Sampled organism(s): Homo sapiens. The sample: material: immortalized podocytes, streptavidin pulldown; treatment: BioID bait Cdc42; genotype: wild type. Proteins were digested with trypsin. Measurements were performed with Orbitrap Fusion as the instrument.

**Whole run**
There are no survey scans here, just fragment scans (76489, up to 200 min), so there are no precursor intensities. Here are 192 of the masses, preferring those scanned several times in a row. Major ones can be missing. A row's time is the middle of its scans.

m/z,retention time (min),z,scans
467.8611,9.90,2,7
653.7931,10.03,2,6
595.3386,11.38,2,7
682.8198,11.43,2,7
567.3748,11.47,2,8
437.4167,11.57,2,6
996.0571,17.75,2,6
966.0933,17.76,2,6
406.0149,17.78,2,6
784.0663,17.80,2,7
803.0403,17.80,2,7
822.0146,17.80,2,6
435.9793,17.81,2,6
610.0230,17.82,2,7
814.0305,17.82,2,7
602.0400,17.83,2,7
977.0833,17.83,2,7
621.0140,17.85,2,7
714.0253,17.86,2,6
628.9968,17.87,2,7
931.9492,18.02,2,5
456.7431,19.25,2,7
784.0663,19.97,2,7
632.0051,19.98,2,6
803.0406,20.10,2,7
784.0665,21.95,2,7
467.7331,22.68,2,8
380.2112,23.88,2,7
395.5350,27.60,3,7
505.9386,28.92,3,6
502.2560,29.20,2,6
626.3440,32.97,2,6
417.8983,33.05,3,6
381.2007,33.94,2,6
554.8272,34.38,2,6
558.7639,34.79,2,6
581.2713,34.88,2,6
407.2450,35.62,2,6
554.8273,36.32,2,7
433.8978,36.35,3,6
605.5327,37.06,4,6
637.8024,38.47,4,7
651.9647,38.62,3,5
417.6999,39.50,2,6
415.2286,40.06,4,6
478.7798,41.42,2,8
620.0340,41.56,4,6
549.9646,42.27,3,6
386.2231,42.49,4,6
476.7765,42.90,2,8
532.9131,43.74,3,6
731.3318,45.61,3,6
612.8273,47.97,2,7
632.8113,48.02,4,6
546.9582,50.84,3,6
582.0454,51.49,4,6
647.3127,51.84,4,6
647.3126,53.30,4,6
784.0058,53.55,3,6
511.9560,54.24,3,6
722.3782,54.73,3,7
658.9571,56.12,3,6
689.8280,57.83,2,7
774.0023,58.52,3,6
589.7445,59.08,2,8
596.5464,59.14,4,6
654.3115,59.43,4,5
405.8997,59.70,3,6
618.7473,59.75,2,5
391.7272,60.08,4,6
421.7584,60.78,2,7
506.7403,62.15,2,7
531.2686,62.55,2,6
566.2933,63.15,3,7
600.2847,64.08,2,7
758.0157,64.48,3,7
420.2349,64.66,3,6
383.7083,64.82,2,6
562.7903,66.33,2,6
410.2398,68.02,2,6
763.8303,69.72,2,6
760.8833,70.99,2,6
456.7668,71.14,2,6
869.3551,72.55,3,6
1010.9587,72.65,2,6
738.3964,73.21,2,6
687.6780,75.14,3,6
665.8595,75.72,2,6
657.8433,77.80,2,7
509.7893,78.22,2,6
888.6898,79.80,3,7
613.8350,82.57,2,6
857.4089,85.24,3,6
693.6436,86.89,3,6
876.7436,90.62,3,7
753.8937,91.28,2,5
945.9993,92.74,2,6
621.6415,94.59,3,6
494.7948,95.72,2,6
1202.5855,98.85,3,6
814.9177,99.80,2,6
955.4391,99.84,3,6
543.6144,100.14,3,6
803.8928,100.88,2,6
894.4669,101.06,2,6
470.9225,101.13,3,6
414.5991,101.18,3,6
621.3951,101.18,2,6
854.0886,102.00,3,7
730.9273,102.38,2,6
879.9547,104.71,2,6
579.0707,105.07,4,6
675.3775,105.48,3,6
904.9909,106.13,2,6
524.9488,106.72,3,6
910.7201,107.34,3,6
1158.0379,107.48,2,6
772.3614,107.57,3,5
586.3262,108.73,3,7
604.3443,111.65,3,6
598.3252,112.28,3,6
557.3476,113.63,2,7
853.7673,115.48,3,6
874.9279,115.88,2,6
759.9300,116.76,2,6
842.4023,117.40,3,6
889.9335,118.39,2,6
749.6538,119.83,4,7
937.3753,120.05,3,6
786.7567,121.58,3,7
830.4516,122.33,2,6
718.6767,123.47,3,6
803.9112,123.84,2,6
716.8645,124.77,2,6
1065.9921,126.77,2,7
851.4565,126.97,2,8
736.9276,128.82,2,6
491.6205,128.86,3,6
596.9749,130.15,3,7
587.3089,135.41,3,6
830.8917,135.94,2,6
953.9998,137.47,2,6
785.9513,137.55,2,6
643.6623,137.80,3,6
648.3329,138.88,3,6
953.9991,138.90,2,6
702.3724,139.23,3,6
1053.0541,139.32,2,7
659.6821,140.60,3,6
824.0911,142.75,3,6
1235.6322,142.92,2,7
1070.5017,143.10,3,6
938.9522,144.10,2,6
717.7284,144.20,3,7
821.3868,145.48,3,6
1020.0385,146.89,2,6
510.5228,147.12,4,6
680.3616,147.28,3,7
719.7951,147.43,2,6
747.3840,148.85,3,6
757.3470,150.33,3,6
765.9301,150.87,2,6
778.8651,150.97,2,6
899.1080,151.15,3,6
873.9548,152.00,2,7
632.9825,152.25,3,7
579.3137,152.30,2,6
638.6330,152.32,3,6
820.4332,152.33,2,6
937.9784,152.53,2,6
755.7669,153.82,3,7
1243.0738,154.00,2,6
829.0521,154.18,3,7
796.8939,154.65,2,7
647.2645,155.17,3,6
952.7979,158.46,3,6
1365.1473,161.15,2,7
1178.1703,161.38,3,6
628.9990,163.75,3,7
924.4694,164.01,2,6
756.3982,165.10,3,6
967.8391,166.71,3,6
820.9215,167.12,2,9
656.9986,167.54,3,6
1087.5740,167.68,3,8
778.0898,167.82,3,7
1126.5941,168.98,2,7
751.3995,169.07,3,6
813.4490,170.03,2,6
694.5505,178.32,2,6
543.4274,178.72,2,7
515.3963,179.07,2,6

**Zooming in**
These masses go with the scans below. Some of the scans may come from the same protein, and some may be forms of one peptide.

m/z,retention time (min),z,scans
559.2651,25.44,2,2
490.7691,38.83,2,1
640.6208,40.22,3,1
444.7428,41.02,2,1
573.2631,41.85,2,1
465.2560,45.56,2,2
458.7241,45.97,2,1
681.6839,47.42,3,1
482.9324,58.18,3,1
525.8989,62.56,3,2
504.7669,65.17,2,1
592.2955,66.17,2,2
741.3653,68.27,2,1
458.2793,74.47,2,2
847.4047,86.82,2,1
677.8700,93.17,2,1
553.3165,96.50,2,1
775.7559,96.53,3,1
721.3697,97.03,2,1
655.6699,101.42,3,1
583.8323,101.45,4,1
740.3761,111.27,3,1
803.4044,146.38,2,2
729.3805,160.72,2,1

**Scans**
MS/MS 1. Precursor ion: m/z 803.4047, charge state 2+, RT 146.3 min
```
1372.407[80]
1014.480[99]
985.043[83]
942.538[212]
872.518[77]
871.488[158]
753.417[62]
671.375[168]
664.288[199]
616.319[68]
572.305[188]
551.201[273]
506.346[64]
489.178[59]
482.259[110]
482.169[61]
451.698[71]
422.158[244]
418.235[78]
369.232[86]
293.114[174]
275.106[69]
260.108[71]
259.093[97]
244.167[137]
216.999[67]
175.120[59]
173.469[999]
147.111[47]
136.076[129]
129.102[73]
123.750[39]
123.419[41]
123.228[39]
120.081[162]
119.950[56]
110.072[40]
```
Fragment matches: y(1)+ = 147.11, y(2)+ = 244.17, y(5)+ = 572.31, y(6)+ = 671.38, y(8)+ = 871.49, y(9)+ = 942.54, b(2)+ = 293.11, b(3)+ = 422.16, b(4)+ = 551.20, b(5)+ = 664.29, y(1)-H2O+ = 129.10, b(2)-H2O+ = 275.11, internal EE = 259.09, immonium Y = 136.08
Plausible peptides:
#1 (fo)-TYEEIASLVAEQPK (90%)
From: Sorting nexin-9 (SNX9, Q9Y5X1)

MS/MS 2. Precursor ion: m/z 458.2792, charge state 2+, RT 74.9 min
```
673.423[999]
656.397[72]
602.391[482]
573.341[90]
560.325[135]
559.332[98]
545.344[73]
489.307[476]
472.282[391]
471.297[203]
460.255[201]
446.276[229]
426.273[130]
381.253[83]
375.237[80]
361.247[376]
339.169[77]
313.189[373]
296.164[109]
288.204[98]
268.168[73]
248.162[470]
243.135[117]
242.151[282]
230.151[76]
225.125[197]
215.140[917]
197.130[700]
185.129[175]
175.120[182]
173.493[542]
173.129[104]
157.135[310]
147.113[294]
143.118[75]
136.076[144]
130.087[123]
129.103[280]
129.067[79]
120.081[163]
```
Fragment matches: y(1)+ = 147.11, y(2)+ = 248.16, y(3)+ = 361.25, y(4)+ = 489.31, y(5)+ = 602.39, y(6)+ = 673.42, b(2)+ = 243.14, y(1)-H2O+ = 129.10, y(1)-NH3+ = 130.09, y(2)-H2O+ = 230.15, y(4)-H2O+ = 471.30, y(4)-NH3+ = 472.28, y(6)-NH3+ = 656.40, b(2)-H2O+ = 225.13, b(3)-H2O+ = 296.16, a(2)+ = 215.14, internal LA-CO = 157.14, internal LA = 185.13, internal LQ = 242.15, internal ALQ = 313.19, internal LALQ = 426.27
Plausible peptides:
#1 ELALQITK (95%)
From: Probable ATP-dependent RNA helicase DDX46 (DDX46, Q7L014)

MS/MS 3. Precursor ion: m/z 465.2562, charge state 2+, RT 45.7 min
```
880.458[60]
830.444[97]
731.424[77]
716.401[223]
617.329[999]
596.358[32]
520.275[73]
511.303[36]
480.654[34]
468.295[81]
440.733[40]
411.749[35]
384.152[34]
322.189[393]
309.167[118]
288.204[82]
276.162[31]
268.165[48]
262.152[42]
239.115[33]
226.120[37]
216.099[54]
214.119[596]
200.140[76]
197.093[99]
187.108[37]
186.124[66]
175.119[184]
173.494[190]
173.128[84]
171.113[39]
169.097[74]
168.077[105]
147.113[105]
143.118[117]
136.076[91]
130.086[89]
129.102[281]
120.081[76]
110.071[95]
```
Fragment matches: y(1)+ = 175.12, y(2)+ = 288.20, y(6)+ = 716.40, y(7)+ = 830.44, b(2)+ = 214.12, b(2)-NH3+ = 197.09, a(2)+ = 186.12
Plausible peptides:
#1 VNGEIEIR (55%)
#2 none of these (45%)
From: Synapsin-3 (SYN3, O14994), if the peptide is right

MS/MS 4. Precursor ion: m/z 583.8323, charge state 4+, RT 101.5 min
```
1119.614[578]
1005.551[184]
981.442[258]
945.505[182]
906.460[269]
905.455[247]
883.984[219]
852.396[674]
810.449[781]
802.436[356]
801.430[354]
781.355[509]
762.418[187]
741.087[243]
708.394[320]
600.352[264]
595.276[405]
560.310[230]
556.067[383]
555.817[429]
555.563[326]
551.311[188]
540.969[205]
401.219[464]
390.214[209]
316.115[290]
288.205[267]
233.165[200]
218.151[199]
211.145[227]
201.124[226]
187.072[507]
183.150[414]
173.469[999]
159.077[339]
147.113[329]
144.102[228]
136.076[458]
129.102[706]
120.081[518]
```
Fragment matches: y(1)+ = 147.11, y(2)+ = 218.15, y(10)+ = 1119.61, y(10)++ = 560.31, y(15)++ = 810.45, y(16)++ = 883.98, y(20)++++ = 555.56, b(2)+ = 211.15, y(1)-H2O+ = 129.10, y(2)-NH3+ = 201.12, a(2)+ = 183.15, internal NKF = 390.21, internal PLNKF = 600.35, immonium F = 120.08, immonium Y = 136.08, y(20)++++ M+1 = 555.82, y(20)++++ M+2 = 556.07
Plausible peptides:
#1 IPLNKFPGFAKPGTEQYLLAK (90%)
From: Sorting nexin-9 (SNX9, Q9Y5X1)

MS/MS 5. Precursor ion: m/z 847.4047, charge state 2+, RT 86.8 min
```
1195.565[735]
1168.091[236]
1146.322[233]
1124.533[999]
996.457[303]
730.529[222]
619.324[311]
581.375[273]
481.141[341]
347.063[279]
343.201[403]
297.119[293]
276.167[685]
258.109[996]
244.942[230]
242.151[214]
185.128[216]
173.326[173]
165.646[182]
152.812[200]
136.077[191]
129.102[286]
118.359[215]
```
Fragment matches: y(9)+ = 996.46, y(11)+ = 1124.53, y(12)+ = 1195.57, b(3)+ = 258.11, y(1)-H2O+ = 129.10
Plausible peptides:
#1 ADALQAGASQFETS(fo)AAK (15%)
#2 ADALQAGAS(fo)QFETSAAK (15%)
#3 ADALQAGASQFET(fo)SAAK (5%)
#4 none of these (65%)
From: Vesicle-associated membrane protein 3 (VAMP3, Q15836) (or a close relative), if the peptide is right

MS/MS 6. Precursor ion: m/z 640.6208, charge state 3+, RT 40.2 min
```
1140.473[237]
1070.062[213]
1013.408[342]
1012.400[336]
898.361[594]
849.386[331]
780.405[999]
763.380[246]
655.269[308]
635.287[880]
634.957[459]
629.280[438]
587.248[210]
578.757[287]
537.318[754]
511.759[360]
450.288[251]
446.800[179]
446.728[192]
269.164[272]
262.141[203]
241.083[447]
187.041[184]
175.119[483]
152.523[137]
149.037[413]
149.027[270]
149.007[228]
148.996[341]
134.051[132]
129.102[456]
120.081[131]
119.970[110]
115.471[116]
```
Fragment matches: y(1)+ = 175.12, y(3)+ = 450.29, y(4)+ = 537.32, y(4)++ = 269.16, y(6)+ = 780.41, y(9)++ = 511.76, b(2)+ = 241.08, b(5)+ = 655.27, b(7)+ = 898.36, b(9)+ = 1012.40, b(10)+ = 1140.47, y(6)-NH3+ = 763.38, prec-NH3+++ = 634.96, immonium F = 120.08, prec-NH3+++ M+1 = 635.29, b(9)+ M+1 = 1013.41
Plausible peptides:
#1 (pyro)-QEEERQDGGQNESFKR (99%)
From: Probable ATP-dependent RNA helicase DDX46 (DDX46, Q7L014)

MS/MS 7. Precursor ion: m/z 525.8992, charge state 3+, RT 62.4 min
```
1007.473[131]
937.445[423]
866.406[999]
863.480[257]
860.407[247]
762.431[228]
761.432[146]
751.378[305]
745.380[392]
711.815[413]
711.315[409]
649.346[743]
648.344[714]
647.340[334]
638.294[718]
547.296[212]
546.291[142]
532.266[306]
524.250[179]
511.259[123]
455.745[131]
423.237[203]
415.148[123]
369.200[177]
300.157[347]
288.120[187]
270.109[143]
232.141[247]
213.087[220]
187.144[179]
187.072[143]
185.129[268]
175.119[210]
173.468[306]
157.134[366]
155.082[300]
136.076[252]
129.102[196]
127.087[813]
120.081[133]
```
Fragment matches: y(1)+ = 175.12, y(2)+ = 232.14, y(3)+ = 369.20, y(4)+ = 532.27, y(7)+ = 745.38, y(8)+ = 860.41, y(9)+ = 1007.47, y(13)++ = 711.32, b(2)+ = 155.08, a(2)+ = 127.09, internal PDSD = 415.15, immonium F = 120.08, immonium Y = 136.08, y(13)++ M+1 = 711.82
Plausible peptides:
#1 GPPDSDFDGGVYHGR (99%)
From: Ubiquitin-conjugating enzyme E2 J1 (UBE2J1, Q9Y385)
Another precursor seems to contribute: LADINYEGR/2 at m/z 525.76, with b(2)+ = 185.13, b(3)+ = 300.16, y(4)+ = 524.25, y(5)+ = 638.29, y(6)+ = 751.38, y(7)+ = 866.41, y(8)+ = 937.45

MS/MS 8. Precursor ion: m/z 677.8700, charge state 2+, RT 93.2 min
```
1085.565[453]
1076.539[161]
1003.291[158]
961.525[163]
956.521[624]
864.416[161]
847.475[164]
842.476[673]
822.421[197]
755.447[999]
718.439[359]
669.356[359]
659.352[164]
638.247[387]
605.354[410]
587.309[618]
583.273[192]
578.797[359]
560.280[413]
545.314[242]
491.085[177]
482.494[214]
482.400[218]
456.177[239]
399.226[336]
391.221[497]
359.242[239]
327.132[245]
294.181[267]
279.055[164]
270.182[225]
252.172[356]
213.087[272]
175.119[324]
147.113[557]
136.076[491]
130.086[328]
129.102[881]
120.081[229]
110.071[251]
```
Fragment matches: none
Plausible peptides: unassigned

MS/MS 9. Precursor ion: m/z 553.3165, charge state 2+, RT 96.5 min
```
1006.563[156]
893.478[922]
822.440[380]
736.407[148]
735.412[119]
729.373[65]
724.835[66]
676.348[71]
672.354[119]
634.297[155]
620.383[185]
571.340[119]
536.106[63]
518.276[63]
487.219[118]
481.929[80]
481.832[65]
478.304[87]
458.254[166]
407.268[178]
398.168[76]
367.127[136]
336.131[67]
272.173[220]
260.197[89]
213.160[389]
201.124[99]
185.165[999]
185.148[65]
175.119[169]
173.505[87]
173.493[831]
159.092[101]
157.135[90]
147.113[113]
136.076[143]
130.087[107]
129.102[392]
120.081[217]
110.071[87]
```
Fragment matches: y(1)+ = 147.11, y(2)+ = 260.20, y(3)+ = 407.27, y(4)+ = 478.30, y(6)+ = 620.38, y(7)+ = 735.41, y(8)+ = 822.44, y(9)+ = 893.48, y(10)+ = 1006.56, b(2)+ = 213.16, y(1)-H2O+ = 129.10, y(1)-NH3+ = 130.09, a(2)+ = 185.17, immonium F = 120.08
Plausible peptides:
#1 VLASDAAAFLK (99%)
From: Epidermal growth factor receptor substrate 15 (EPS15, P42566)

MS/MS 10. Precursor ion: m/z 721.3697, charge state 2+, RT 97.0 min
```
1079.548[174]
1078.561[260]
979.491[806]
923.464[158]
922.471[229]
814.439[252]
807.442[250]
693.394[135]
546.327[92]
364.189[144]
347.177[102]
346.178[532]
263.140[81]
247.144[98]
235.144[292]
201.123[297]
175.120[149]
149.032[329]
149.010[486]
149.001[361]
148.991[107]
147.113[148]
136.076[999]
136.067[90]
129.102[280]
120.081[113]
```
Fragment matches: y(1)+ = 147.11, y(6)+ = 546.33, y(7)+ = 693.39, y(8)+ = 807.44, y(9)+ = 922.47, y(10)+ = 979.49, y(11)+ = 1078.56, b(2)+ = 201.12, b(3)+ = 364.19, y(1)-H2O+ = 129.10, b(3)-H2O+ = 346.18, internal YV-CO = 235.14, internal YV = 263.14, immonium F = 120.08, immonium Y = 136.08
Plausible peptides:
#1 LSYVGN(deam)NFGTGALK (90%)
#2 LSYVGNN(deam)FGTGALK (5%)
From: DNA-directed RNA polymerase I subunit RPA49 (POLR1E, Q9GZS1)

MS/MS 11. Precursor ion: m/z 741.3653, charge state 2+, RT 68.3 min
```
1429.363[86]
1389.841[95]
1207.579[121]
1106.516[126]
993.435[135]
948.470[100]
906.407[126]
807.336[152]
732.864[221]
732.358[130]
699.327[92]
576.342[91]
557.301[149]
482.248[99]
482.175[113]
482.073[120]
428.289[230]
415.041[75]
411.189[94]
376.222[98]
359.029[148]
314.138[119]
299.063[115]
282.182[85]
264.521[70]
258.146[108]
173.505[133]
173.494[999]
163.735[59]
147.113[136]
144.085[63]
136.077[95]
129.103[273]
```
Fragment matches: y(1)+ = 147.11, y(3)+ = 376.22, y(5)+ = 576.34, b(6)+ = 807.34, b(7)+ = 906.41, b(8)+ = 993.44, b(9)+ = 1106.52, b(10)+ = 1207.58, y(1)-H2O+ = 129.10, y(2)-NH3+ = 258.15, prec-H2O++ = 732.36, prec-NH3++ = 732.86, immonium Y = 136.08
Plausible peptides:
#1 (fo)-NRESYEVSLTQK (40%)
#2 NRES(fo)YEVSLTQK (30%)
#3 none of these (30%)
From: OCIA domain-containing protein 1 (OCIAD1, Q9NX40), if the peptide is right

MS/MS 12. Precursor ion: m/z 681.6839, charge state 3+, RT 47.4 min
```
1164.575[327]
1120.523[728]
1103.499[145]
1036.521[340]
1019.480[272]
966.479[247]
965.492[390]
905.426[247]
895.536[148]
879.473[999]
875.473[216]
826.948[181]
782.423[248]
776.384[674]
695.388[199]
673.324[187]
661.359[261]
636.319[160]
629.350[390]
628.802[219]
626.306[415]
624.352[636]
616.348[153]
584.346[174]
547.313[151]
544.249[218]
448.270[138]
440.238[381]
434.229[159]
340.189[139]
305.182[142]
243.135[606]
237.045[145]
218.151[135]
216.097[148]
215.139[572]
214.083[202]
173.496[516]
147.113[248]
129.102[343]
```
Fragment matches: y(1)+ = 147.11, y(6)+ = 624.35, y(7)+ = 695.39, y(8)+ = 782.42, y(9)+ = 879.47, y(9)++ = 440.24, b(2)+ = 214.08, b(5)+ = 626.31, b(8)+ = 965.49, b(9)+ = 1036.52, b(10)+ = 1164.58, y(1)-H2O+ = 129.10, b(9)-NH3+ = 1019.48, internal PLE = 340.19
Plausible peptides:
#1 (fo)-GQQQRPLEAQPSAPGHSVK (80%)
#2 none of these (20%)
From: Myocardin-related transcription factor B (MRTFB, Q9ULH7), if the peptide is right

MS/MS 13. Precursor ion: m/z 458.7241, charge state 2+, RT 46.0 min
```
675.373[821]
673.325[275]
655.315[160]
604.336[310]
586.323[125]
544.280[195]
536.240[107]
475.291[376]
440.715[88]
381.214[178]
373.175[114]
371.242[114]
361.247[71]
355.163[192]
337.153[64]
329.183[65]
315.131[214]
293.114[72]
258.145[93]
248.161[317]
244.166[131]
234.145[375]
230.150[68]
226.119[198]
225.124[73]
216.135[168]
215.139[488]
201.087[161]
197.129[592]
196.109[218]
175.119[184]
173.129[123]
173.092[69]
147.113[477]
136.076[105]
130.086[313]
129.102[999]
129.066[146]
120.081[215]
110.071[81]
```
Fragment matches: y(1)+ = 147.11, y(2)+ = 234.15, y(3)+ = 381.21, y(4)+ = 544.28, y(5)+ = 673.33, b(3)+ = 373.18, b(4)+ = 536.24, y(1)-H2O+ = 129.10, y(1)-NH3+ = 130.09, y(5)-H2O+ = 655.32, b(2)-H2O+ = 226.12, b(3)-H2O+ = 355.16, a(2)+ = 216.14, immonium F = 120.08, immonium Y = 136.08
Plausible peptides:
#1 (fo)-SKEYFSK (90%)
From: Peroxiredoxin-1 (PRDX1, Q06830) (or a close relative)

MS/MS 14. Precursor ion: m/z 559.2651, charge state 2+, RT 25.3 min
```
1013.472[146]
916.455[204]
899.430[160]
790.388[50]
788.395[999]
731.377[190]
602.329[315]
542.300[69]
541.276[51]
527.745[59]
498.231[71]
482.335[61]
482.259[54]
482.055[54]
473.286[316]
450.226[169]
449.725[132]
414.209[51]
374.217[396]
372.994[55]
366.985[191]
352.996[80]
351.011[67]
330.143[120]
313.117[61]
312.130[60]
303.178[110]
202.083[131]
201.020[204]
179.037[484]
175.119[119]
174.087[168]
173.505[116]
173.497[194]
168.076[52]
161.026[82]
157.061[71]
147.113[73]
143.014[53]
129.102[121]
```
Fragment matches: y(1)+ = 175.12, y(2)+ = 303.18, y(3)+ = 374.22, y(4)+ = 473.29, y(5)+ = 602.33, y(6)+ = 731.38, y(7)+ = 788.40, y(8)+ = 916.46, b(2)+ = 202.08, b(3)+ = 330.14, y(8)-NH3+ = 899.43, y(8)-H2O++ = 449.73, b(3)-H2O+ = 312.13, b(3)-NH3+ = 313.12, a(2)+ = 174.09
Plausible peptides:
#1 NSQGEEVAQR (99%)
From: Lamin-B1 (LMNB1, P20700)

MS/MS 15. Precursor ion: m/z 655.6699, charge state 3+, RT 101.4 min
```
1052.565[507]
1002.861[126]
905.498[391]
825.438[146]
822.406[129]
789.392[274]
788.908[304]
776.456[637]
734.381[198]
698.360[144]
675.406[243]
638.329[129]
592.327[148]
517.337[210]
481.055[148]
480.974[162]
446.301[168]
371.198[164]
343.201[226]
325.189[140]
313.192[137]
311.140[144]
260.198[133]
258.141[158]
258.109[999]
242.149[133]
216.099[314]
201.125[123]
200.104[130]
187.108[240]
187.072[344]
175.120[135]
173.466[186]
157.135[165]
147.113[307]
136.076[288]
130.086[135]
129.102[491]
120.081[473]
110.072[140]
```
Fragment matches: y(1)+ = 147.11, y(2)+ = 260.20, y(3)+ = 446.30, y(4)+ = 517.34, y(6)+ = 675.41, y(7)+ = 776.46, y(8)+ = 905.50, y(9)+ = 1052.57, b(2)+ = 187.07, b(3)+ = 258.11, b(4)+ = 371.20, y(1)-H2O+ = 129.10, y(1)-NH3+ = 130.09, y(15)-H2O++ = 788.91, y(15)-NH3++ = 789.39, a(4)+ = 343.20, internal QA = 200.10, internal SQ = 216.10, internal LQ = 242.15, immonium F = 120.08
Plausible peptides:
#1 ADALQAGASQFETSAAK(cm)LK (75%)
#2 none of these (25%)
From: Vesicle-associated membrane protein 3 (VAMP3, Q15836) (or a close relative), if the peptide is right

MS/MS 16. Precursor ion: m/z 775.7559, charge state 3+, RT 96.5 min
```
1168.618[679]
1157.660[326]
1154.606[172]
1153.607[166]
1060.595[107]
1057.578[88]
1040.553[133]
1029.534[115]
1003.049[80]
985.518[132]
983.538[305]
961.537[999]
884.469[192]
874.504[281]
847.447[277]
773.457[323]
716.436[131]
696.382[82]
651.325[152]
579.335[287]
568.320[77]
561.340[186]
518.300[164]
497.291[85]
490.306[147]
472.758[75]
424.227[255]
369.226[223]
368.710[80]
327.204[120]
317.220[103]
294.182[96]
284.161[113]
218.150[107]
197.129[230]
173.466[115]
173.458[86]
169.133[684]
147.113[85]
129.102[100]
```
Fragment matches: y(1)+ = 147.11, y(2)+ = 218.15, y(3)+ = 317.22, y(7)+ = 716.44, y(8)+ = 773.46, y(9)+ = 874.50, y(10)+ = 961.54, y(11)+ = 1060.60, y(12)+ = 1157.66, y(12)++ = 579.34, b(5)+ = 518.30, b(9)+ = 884.47, b(10)+ = 983.54, b(11)+ = 1040.55, b(12)+ = 1168.62, y(1)-H2O+ = 129.10, y(10)-NH3++ = 472.76, a(3)+ = 294.18, a(5)+ = 490.31, internal PV-CO = 169.13, internal PV = 197.13, internal PVS = 284.16
Plausible peptides:
#1 (pyro)-QPIPVASHAVGQPVSTGGQTLVAK (99%)
From: Myocardin-related transcription factor B (MRTFB, Q9ULH7)
Another precursor seems to contribute: LAAAISEVVSQTPASTTQAGAPPR/3 at m/z 775.08, with b(4)+ = 327.20, y(3)+ = 369.23, y(6)+ = 568.32, y(7)+ = 696.38, y(10)+ = 985.52, y(12)+ = 1153.61

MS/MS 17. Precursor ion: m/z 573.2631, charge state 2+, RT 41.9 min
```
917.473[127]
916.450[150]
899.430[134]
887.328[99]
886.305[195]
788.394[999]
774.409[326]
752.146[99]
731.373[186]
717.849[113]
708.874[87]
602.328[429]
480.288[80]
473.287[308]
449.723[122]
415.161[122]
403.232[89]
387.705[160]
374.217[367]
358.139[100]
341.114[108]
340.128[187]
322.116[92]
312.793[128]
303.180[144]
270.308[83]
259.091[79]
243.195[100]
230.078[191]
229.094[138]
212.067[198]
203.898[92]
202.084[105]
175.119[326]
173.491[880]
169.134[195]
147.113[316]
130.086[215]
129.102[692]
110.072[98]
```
Relative to scan 14, this peptide measures about 28.00 Da heavier. The peaks in common include that scan's y(1)+, y(2)+, y(3)+, y(4)+, y(5)+, y(6)+, y(7)+ and y(8)+. Moved by the same mass: scan 14's b(2)+ to 230.08, b(3)+ to 358.14.
Fragment matches: y(1)+ = 175.12, y(2)+ = 303.18, y(3)+ = 374.22, y(4)+ = 473.29, y(5)+ = 602.33, y(6)+ = 731.37, y(7)+ = 788.39, y(8)+ = 916.45, b(2)+ = 230.08, b(3)+ = 358.14, b(4)+ = 415.16, y(8)-NH3+ = 899.43, y(8)-H2O++ = 449.72, b(2)-H2O+ = 212.07, b(3)-H2O+ = 340.13, b(3)-NH3+ = 341.11, a(2)+ = 202.08
Plausible peptides:
#1 (fo)-NSQGEEVAQR (85%)
#2 none of these (15%)
From: Lamin-B1 (LMNB1, P20700)

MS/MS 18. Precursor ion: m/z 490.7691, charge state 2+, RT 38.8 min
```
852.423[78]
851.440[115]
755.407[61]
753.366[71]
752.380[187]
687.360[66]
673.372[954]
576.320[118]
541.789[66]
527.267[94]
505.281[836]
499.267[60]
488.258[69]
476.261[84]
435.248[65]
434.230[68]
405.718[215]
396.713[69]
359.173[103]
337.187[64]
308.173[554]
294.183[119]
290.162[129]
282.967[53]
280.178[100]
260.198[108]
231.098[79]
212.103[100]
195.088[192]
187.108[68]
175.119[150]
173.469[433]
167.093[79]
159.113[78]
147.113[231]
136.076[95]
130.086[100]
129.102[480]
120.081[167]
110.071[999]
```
Fragment matches: y(1)+ = 147.11, y(2)+ = 294.18, y(4)+ = 505.28, y(5)+ = 576.32, y(6)+ = 673.37, y(6)++ = 337.19, y(7)++ = 405.72, y(8)++ = 434.23, b(3)+ = 308.17, b(5)+ = 476.26, b(7)+ = 687.36, y(1)-H2O+ = 129.10, y(1)-NH3+ = 130.09, y(4)-NH3+ = 488.26, b(3)-H2O+ = 290.16, a(3)+ = 280.18, internal GH-CO = 167.09, internal GH = 195.09, internal PN = 212.10, internal PNF = 359.17, internal PAPNF = 527.27, immonium H = 110.07, immonium F = 120.08
Plausible peptides:
#1 IGHPAPNFK (99%)
From: Peroxiredoxin-1 (PRDX1, Q06830)

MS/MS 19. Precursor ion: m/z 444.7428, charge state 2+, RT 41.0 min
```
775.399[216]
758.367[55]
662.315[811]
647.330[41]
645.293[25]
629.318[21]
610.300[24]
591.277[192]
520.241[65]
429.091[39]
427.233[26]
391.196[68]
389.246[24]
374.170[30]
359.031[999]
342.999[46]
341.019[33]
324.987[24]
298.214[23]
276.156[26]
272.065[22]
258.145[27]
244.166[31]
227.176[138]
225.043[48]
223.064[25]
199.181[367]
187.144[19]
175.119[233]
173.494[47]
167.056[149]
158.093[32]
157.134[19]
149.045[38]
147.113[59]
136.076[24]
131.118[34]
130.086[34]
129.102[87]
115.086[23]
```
Fragment matches: y(1)+ = 175.12, y(3)+ = 391.20, y(4)+ = 520.24, y(5)+ = 591.28, y(6)+ = 662.32, y(7)+ = 775.40, b(2)+ = 227.18, b(3)+ = 298.21, y(1)-NH3+ = 158.09, y(3)-NH3+ = 374.17, y(6)-NH3+ = 645.29, y(7)-NH3+ = 758.37, a(2)+ = 199.18
Plausible peptides:
#1 ILAAETDR (99%)
From: DNA-directed RNA polymerase I subunit RPA49 (POLR1E, Q9GZS1)

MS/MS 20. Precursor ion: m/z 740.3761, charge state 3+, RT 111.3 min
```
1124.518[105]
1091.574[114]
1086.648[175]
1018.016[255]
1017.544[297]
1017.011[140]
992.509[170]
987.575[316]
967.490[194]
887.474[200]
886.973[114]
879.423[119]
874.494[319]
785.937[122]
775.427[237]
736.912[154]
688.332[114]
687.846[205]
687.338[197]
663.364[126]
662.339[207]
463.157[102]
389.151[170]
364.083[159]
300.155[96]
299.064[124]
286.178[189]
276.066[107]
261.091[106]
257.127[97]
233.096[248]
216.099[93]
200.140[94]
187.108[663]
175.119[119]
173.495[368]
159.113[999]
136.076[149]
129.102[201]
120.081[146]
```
Fragment matches: y(5)+ = 662.34, y(6)+ = 775.43, y(7)+ = 874.49, y(8)+ = 987.58, y(9)+ = 1086.65, y(13)++ = 785.94, y(15)++ = 886.97, y(16)++ = 967.49, y(17)++ = 1017.01, b(2)+ = 187.11, b(3)+ = 286.18, y(1)-H2O+ = 129.10, y(11)-NH3++ = 663.36, a(2)+ = 159.11, internal VC(cm)-CO = 233.10, internal QQ = 257.13, internal VC(cm) = 261.09, internal C(cm)SD = 364.08, y(15)++ M+1 = 887.47
Plausible peptides:
#1 SVVC(cm)SDVEQQVIVIEEEKK (99%)
From: Probable ATP-dependent RNA helicase DDX46 (DDX46, Q7L014)

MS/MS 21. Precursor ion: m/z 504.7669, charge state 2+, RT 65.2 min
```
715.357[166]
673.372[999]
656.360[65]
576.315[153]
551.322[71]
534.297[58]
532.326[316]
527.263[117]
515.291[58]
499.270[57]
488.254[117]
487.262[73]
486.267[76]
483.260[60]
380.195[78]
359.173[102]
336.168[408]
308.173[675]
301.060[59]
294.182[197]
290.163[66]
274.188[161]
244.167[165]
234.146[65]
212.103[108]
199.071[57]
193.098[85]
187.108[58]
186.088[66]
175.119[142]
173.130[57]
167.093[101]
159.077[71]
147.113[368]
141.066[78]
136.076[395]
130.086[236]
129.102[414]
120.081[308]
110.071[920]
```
Compared with scan 18, the neutral mass is about 28.00 Da heavier. The peaks in common include that scan's y(1)+, y(2)+, y(5)+ and y(6)+. Shifted by that mass: that scan's b(3)+ to 336.17, b(7)+ to 715.36.
Fragment matches: y(1)+ = 147.11, y(2)+ = 294.18, y(5)+ = 576.32, y(6)+ = 673.37, b(3)+ = 336.17, b(7)+ = 715.36, y(1)-H2O+ = 129.10, y(1)-NH3+ = 130.09, y(4)-NH3+ = 488.25, a(3)+ = 308.17, internal PN = 212.10, internal PNF = 359.17, internal PAPN = 380.20, internal PAPNF = 527.26, immonium H = 110.07, immonium F = 120.08
Plausible peptides:
#1 (fo)-IGHPAPNFK (85%)
#2 none of these (15%)
From: Peroxiredoxin-1 (PRDX1, Q06830)

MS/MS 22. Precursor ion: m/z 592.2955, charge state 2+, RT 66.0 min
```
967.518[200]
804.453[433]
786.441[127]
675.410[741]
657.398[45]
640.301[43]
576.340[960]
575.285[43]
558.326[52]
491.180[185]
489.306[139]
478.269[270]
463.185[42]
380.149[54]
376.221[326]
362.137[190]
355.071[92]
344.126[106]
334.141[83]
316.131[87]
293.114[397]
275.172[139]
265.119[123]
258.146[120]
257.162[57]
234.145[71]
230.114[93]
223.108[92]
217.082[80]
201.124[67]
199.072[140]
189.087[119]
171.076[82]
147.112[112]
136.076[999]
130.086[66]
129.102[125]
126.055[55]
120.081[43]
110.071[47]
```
Fragment matches: y(1)+ = 147.11, y(2)+ = 275.17, y(3)+ = 376.22, y(4)+ = 489.31, y(5)+ = 576.34, y(6)+ = 675.41, y(7)+ = 804.45, y(8)+ = 967.52, b(2)+ = 217.08, b(3)+ = 380.15, y(1)-H2O+ = 129.10, y(1)-NH3+ = 130.09, y(2)-H2O+ = 257.16, y(2)-NH3+ = 258.15, y(5)-H2O+ = 558.33, y(6)-H2O+ = 657.40, y(7)-H2O+ = 786.44, b(2)-H2O+ = 199.07, b(3)-H2O+ = 362.14, b(4)-H2O+ = 491.18, a(2)+ = 189.09, internal SL = 201.12, internal TQ = 230.11, internal YE-CO = 265.12, internal YE = 293.11, immonium Y = 136.08
Plausible peptides:
#1 ESYEVSLTQK (99%)
From: OCIA domain-containing protein 1 (OCIAD1, Q9NX40)

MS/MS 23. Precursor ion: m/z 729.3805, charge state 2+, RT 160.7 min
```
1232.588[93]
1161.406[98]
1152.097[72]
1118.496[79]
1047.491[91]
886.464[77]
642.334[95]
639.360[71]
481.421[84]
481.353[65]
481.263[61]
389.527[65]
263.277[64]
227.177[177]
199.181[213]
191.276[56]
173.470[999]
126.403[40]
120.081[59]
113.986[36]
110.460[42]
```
Fragment matches: y(6)+ = 642.33, y(8)+ = 886.46, y(10)+ = 1118.50, b(2)+ = 227.18, a(2)+ = 199.18, immonium F = 120.08
Plausible peptides:
#1 LILAC(cm)IMGYFAGK (90%)
From: OCIA domain-containing protein 1 (OCIAD1, Q9NX40)

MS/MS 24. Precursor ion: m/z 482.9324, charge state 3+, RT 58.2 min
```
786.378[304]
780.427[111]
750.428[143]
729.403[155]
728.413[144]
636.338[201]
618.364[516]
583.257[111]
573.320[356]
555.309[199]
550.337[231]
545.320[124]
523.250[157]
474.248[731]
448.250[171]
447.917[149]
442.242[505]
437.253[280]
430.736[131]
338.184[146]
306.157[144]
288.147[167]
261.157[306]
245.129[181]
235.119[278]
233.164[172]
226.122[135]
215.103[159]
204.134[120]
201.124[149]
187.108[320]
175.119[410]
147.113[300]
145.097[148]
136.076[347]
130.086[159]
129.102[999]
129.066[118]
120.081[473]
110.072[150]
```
Fragment matches: y(1)+ = 147.11, y(2)+ = 261.16, y(5)+ = 618.36, b(2)+ = 235.12, b(3)+ = 306.16, b(5)+ = 474.25, b(6)+ = 573.32, y(1)-H2O+ = 129.10, y(1)-NH3+ = 130.09, y(6)-NH3+ = 729.40, b(3)-H2O+ = 288.15, b(6)-H2O+ = 555.31, a(6)+ = 545.32, immonium H = 110.07, immonium F = 120.08
Plausible peptides:
#1 HPAPAVQQPFINK (99%)
From: Myocardin-related transcription factor B (MRTFB, Q9ULH7)

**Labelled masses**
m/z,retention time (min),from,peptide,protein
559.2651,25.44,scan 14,NSQGEEVAQR,LMNB1
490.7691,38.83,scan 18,IGHPAPNFK,PRDX1
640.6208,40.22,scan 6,(pyro)-QEEERQDGGQNESFKR,DDX46
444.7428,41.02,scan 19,ILAAETDR,POLR1E
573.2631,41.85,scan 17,(fo)-NSQGEEVAQR,LMNB1
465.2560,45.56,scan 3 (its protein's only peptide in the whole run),VNGEIEIR (uncertain),"SYN3, if the peptide is right (rests on one peptide)"
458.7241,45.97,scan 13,(fo)-SKEYFSK,PRDX1 (or a close relative)
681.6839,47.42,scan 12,(fo)-GQQQRPLEAQPSAPGHSVK (uncertain),"MRTFB, if the peptide is right"
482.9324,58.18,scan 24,HPAPAVQQPFINK,MRTFB
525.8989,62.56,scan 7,GPPDSDFDGGVYHGR,UBE2J1
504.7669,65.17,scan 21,(fo)-IGHPAPNFK,PRDX1
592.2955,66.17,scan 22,ESYEVSLTQK,OCIAD1
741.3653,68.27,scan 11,(fo)-NRESYEVSLTQK (only a guess),"OCIAD1, if the peptide is right"
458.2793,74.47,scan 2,ELALQITK,DDX46
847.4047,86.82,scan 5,ADALQAGASQFETS(fo)AAK (only a guess),"VAMP3 (or a close relative), if the peptide is right"
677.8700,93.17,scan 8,no label,-
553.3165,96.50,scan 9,VLASDAAAFLK,EPS15
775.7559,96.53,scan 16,(pyro)-QPIPVASHAVGQPVSTGGQTLVAK,MRTFB
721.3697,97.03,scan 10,LSYVGN(deam)NFGTGALK (site uncertain),POLR1E
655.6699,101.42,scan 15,ADALQAGASQFETSAAK(cm)LK (uncertain),"VAMP3 (or a close relative), if the peptide is right"
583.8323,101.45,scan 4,IPLNKFPGFAKPGTEQYLLAK,SNX9
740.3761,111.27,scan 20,SVVC(cm)SDVEQQVIVIEEEKK,DDX46
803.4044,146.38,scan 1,(fo)-TYEEIASLVAEQPK,SNX9
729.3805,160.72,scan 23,LILAC(cm)IMGYFAGK,OCIAD1

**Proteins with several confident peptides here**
- Scans 1 and 4: 2 peptides of Sorting nexin-9 (SNX9, Q9Y5X1). These scans cover residues 203-223 and 470-483 of its 595 residues.
- Scans 2, 6 and 20: 3 peptides of Probable ATP-dependent RNA helicase DDX46 (DDX46, Q7L014). These scans cover residues 456-463, 587-605 and 916-931 of its 1031 residues.
- Scans 10 and 19: 2 peptides of DNA-directed RNA polymerase I subunit RPA49 (POLR1E, Q9GZS1). These scans cover residues 59-80 of its 419 residues.
- Scans 13, 18 and 21: 2 peptides of Peroxiredoxin-1 (PRDX1, Q06830). These scans cover residues 8-16 and 191-197 of its 199 residues. 1 of the peptides could also come from a close relative.
- Scans 16 and 24: 2 peptides of Myocardin-related transcription factor B (MRTFB, Q9ULH7). These scans cover residues 641-664 and 807-819 of its 1088 residues. Scan 12 may belong here too.
- Scans 22 and 23: 2 peptides of OCIA domain-containing protein 1 (OCIAD1, Q9NX40). These scans cover residues 79-91 and 208-217 of its 245 residues. Scan 11 may belong here too.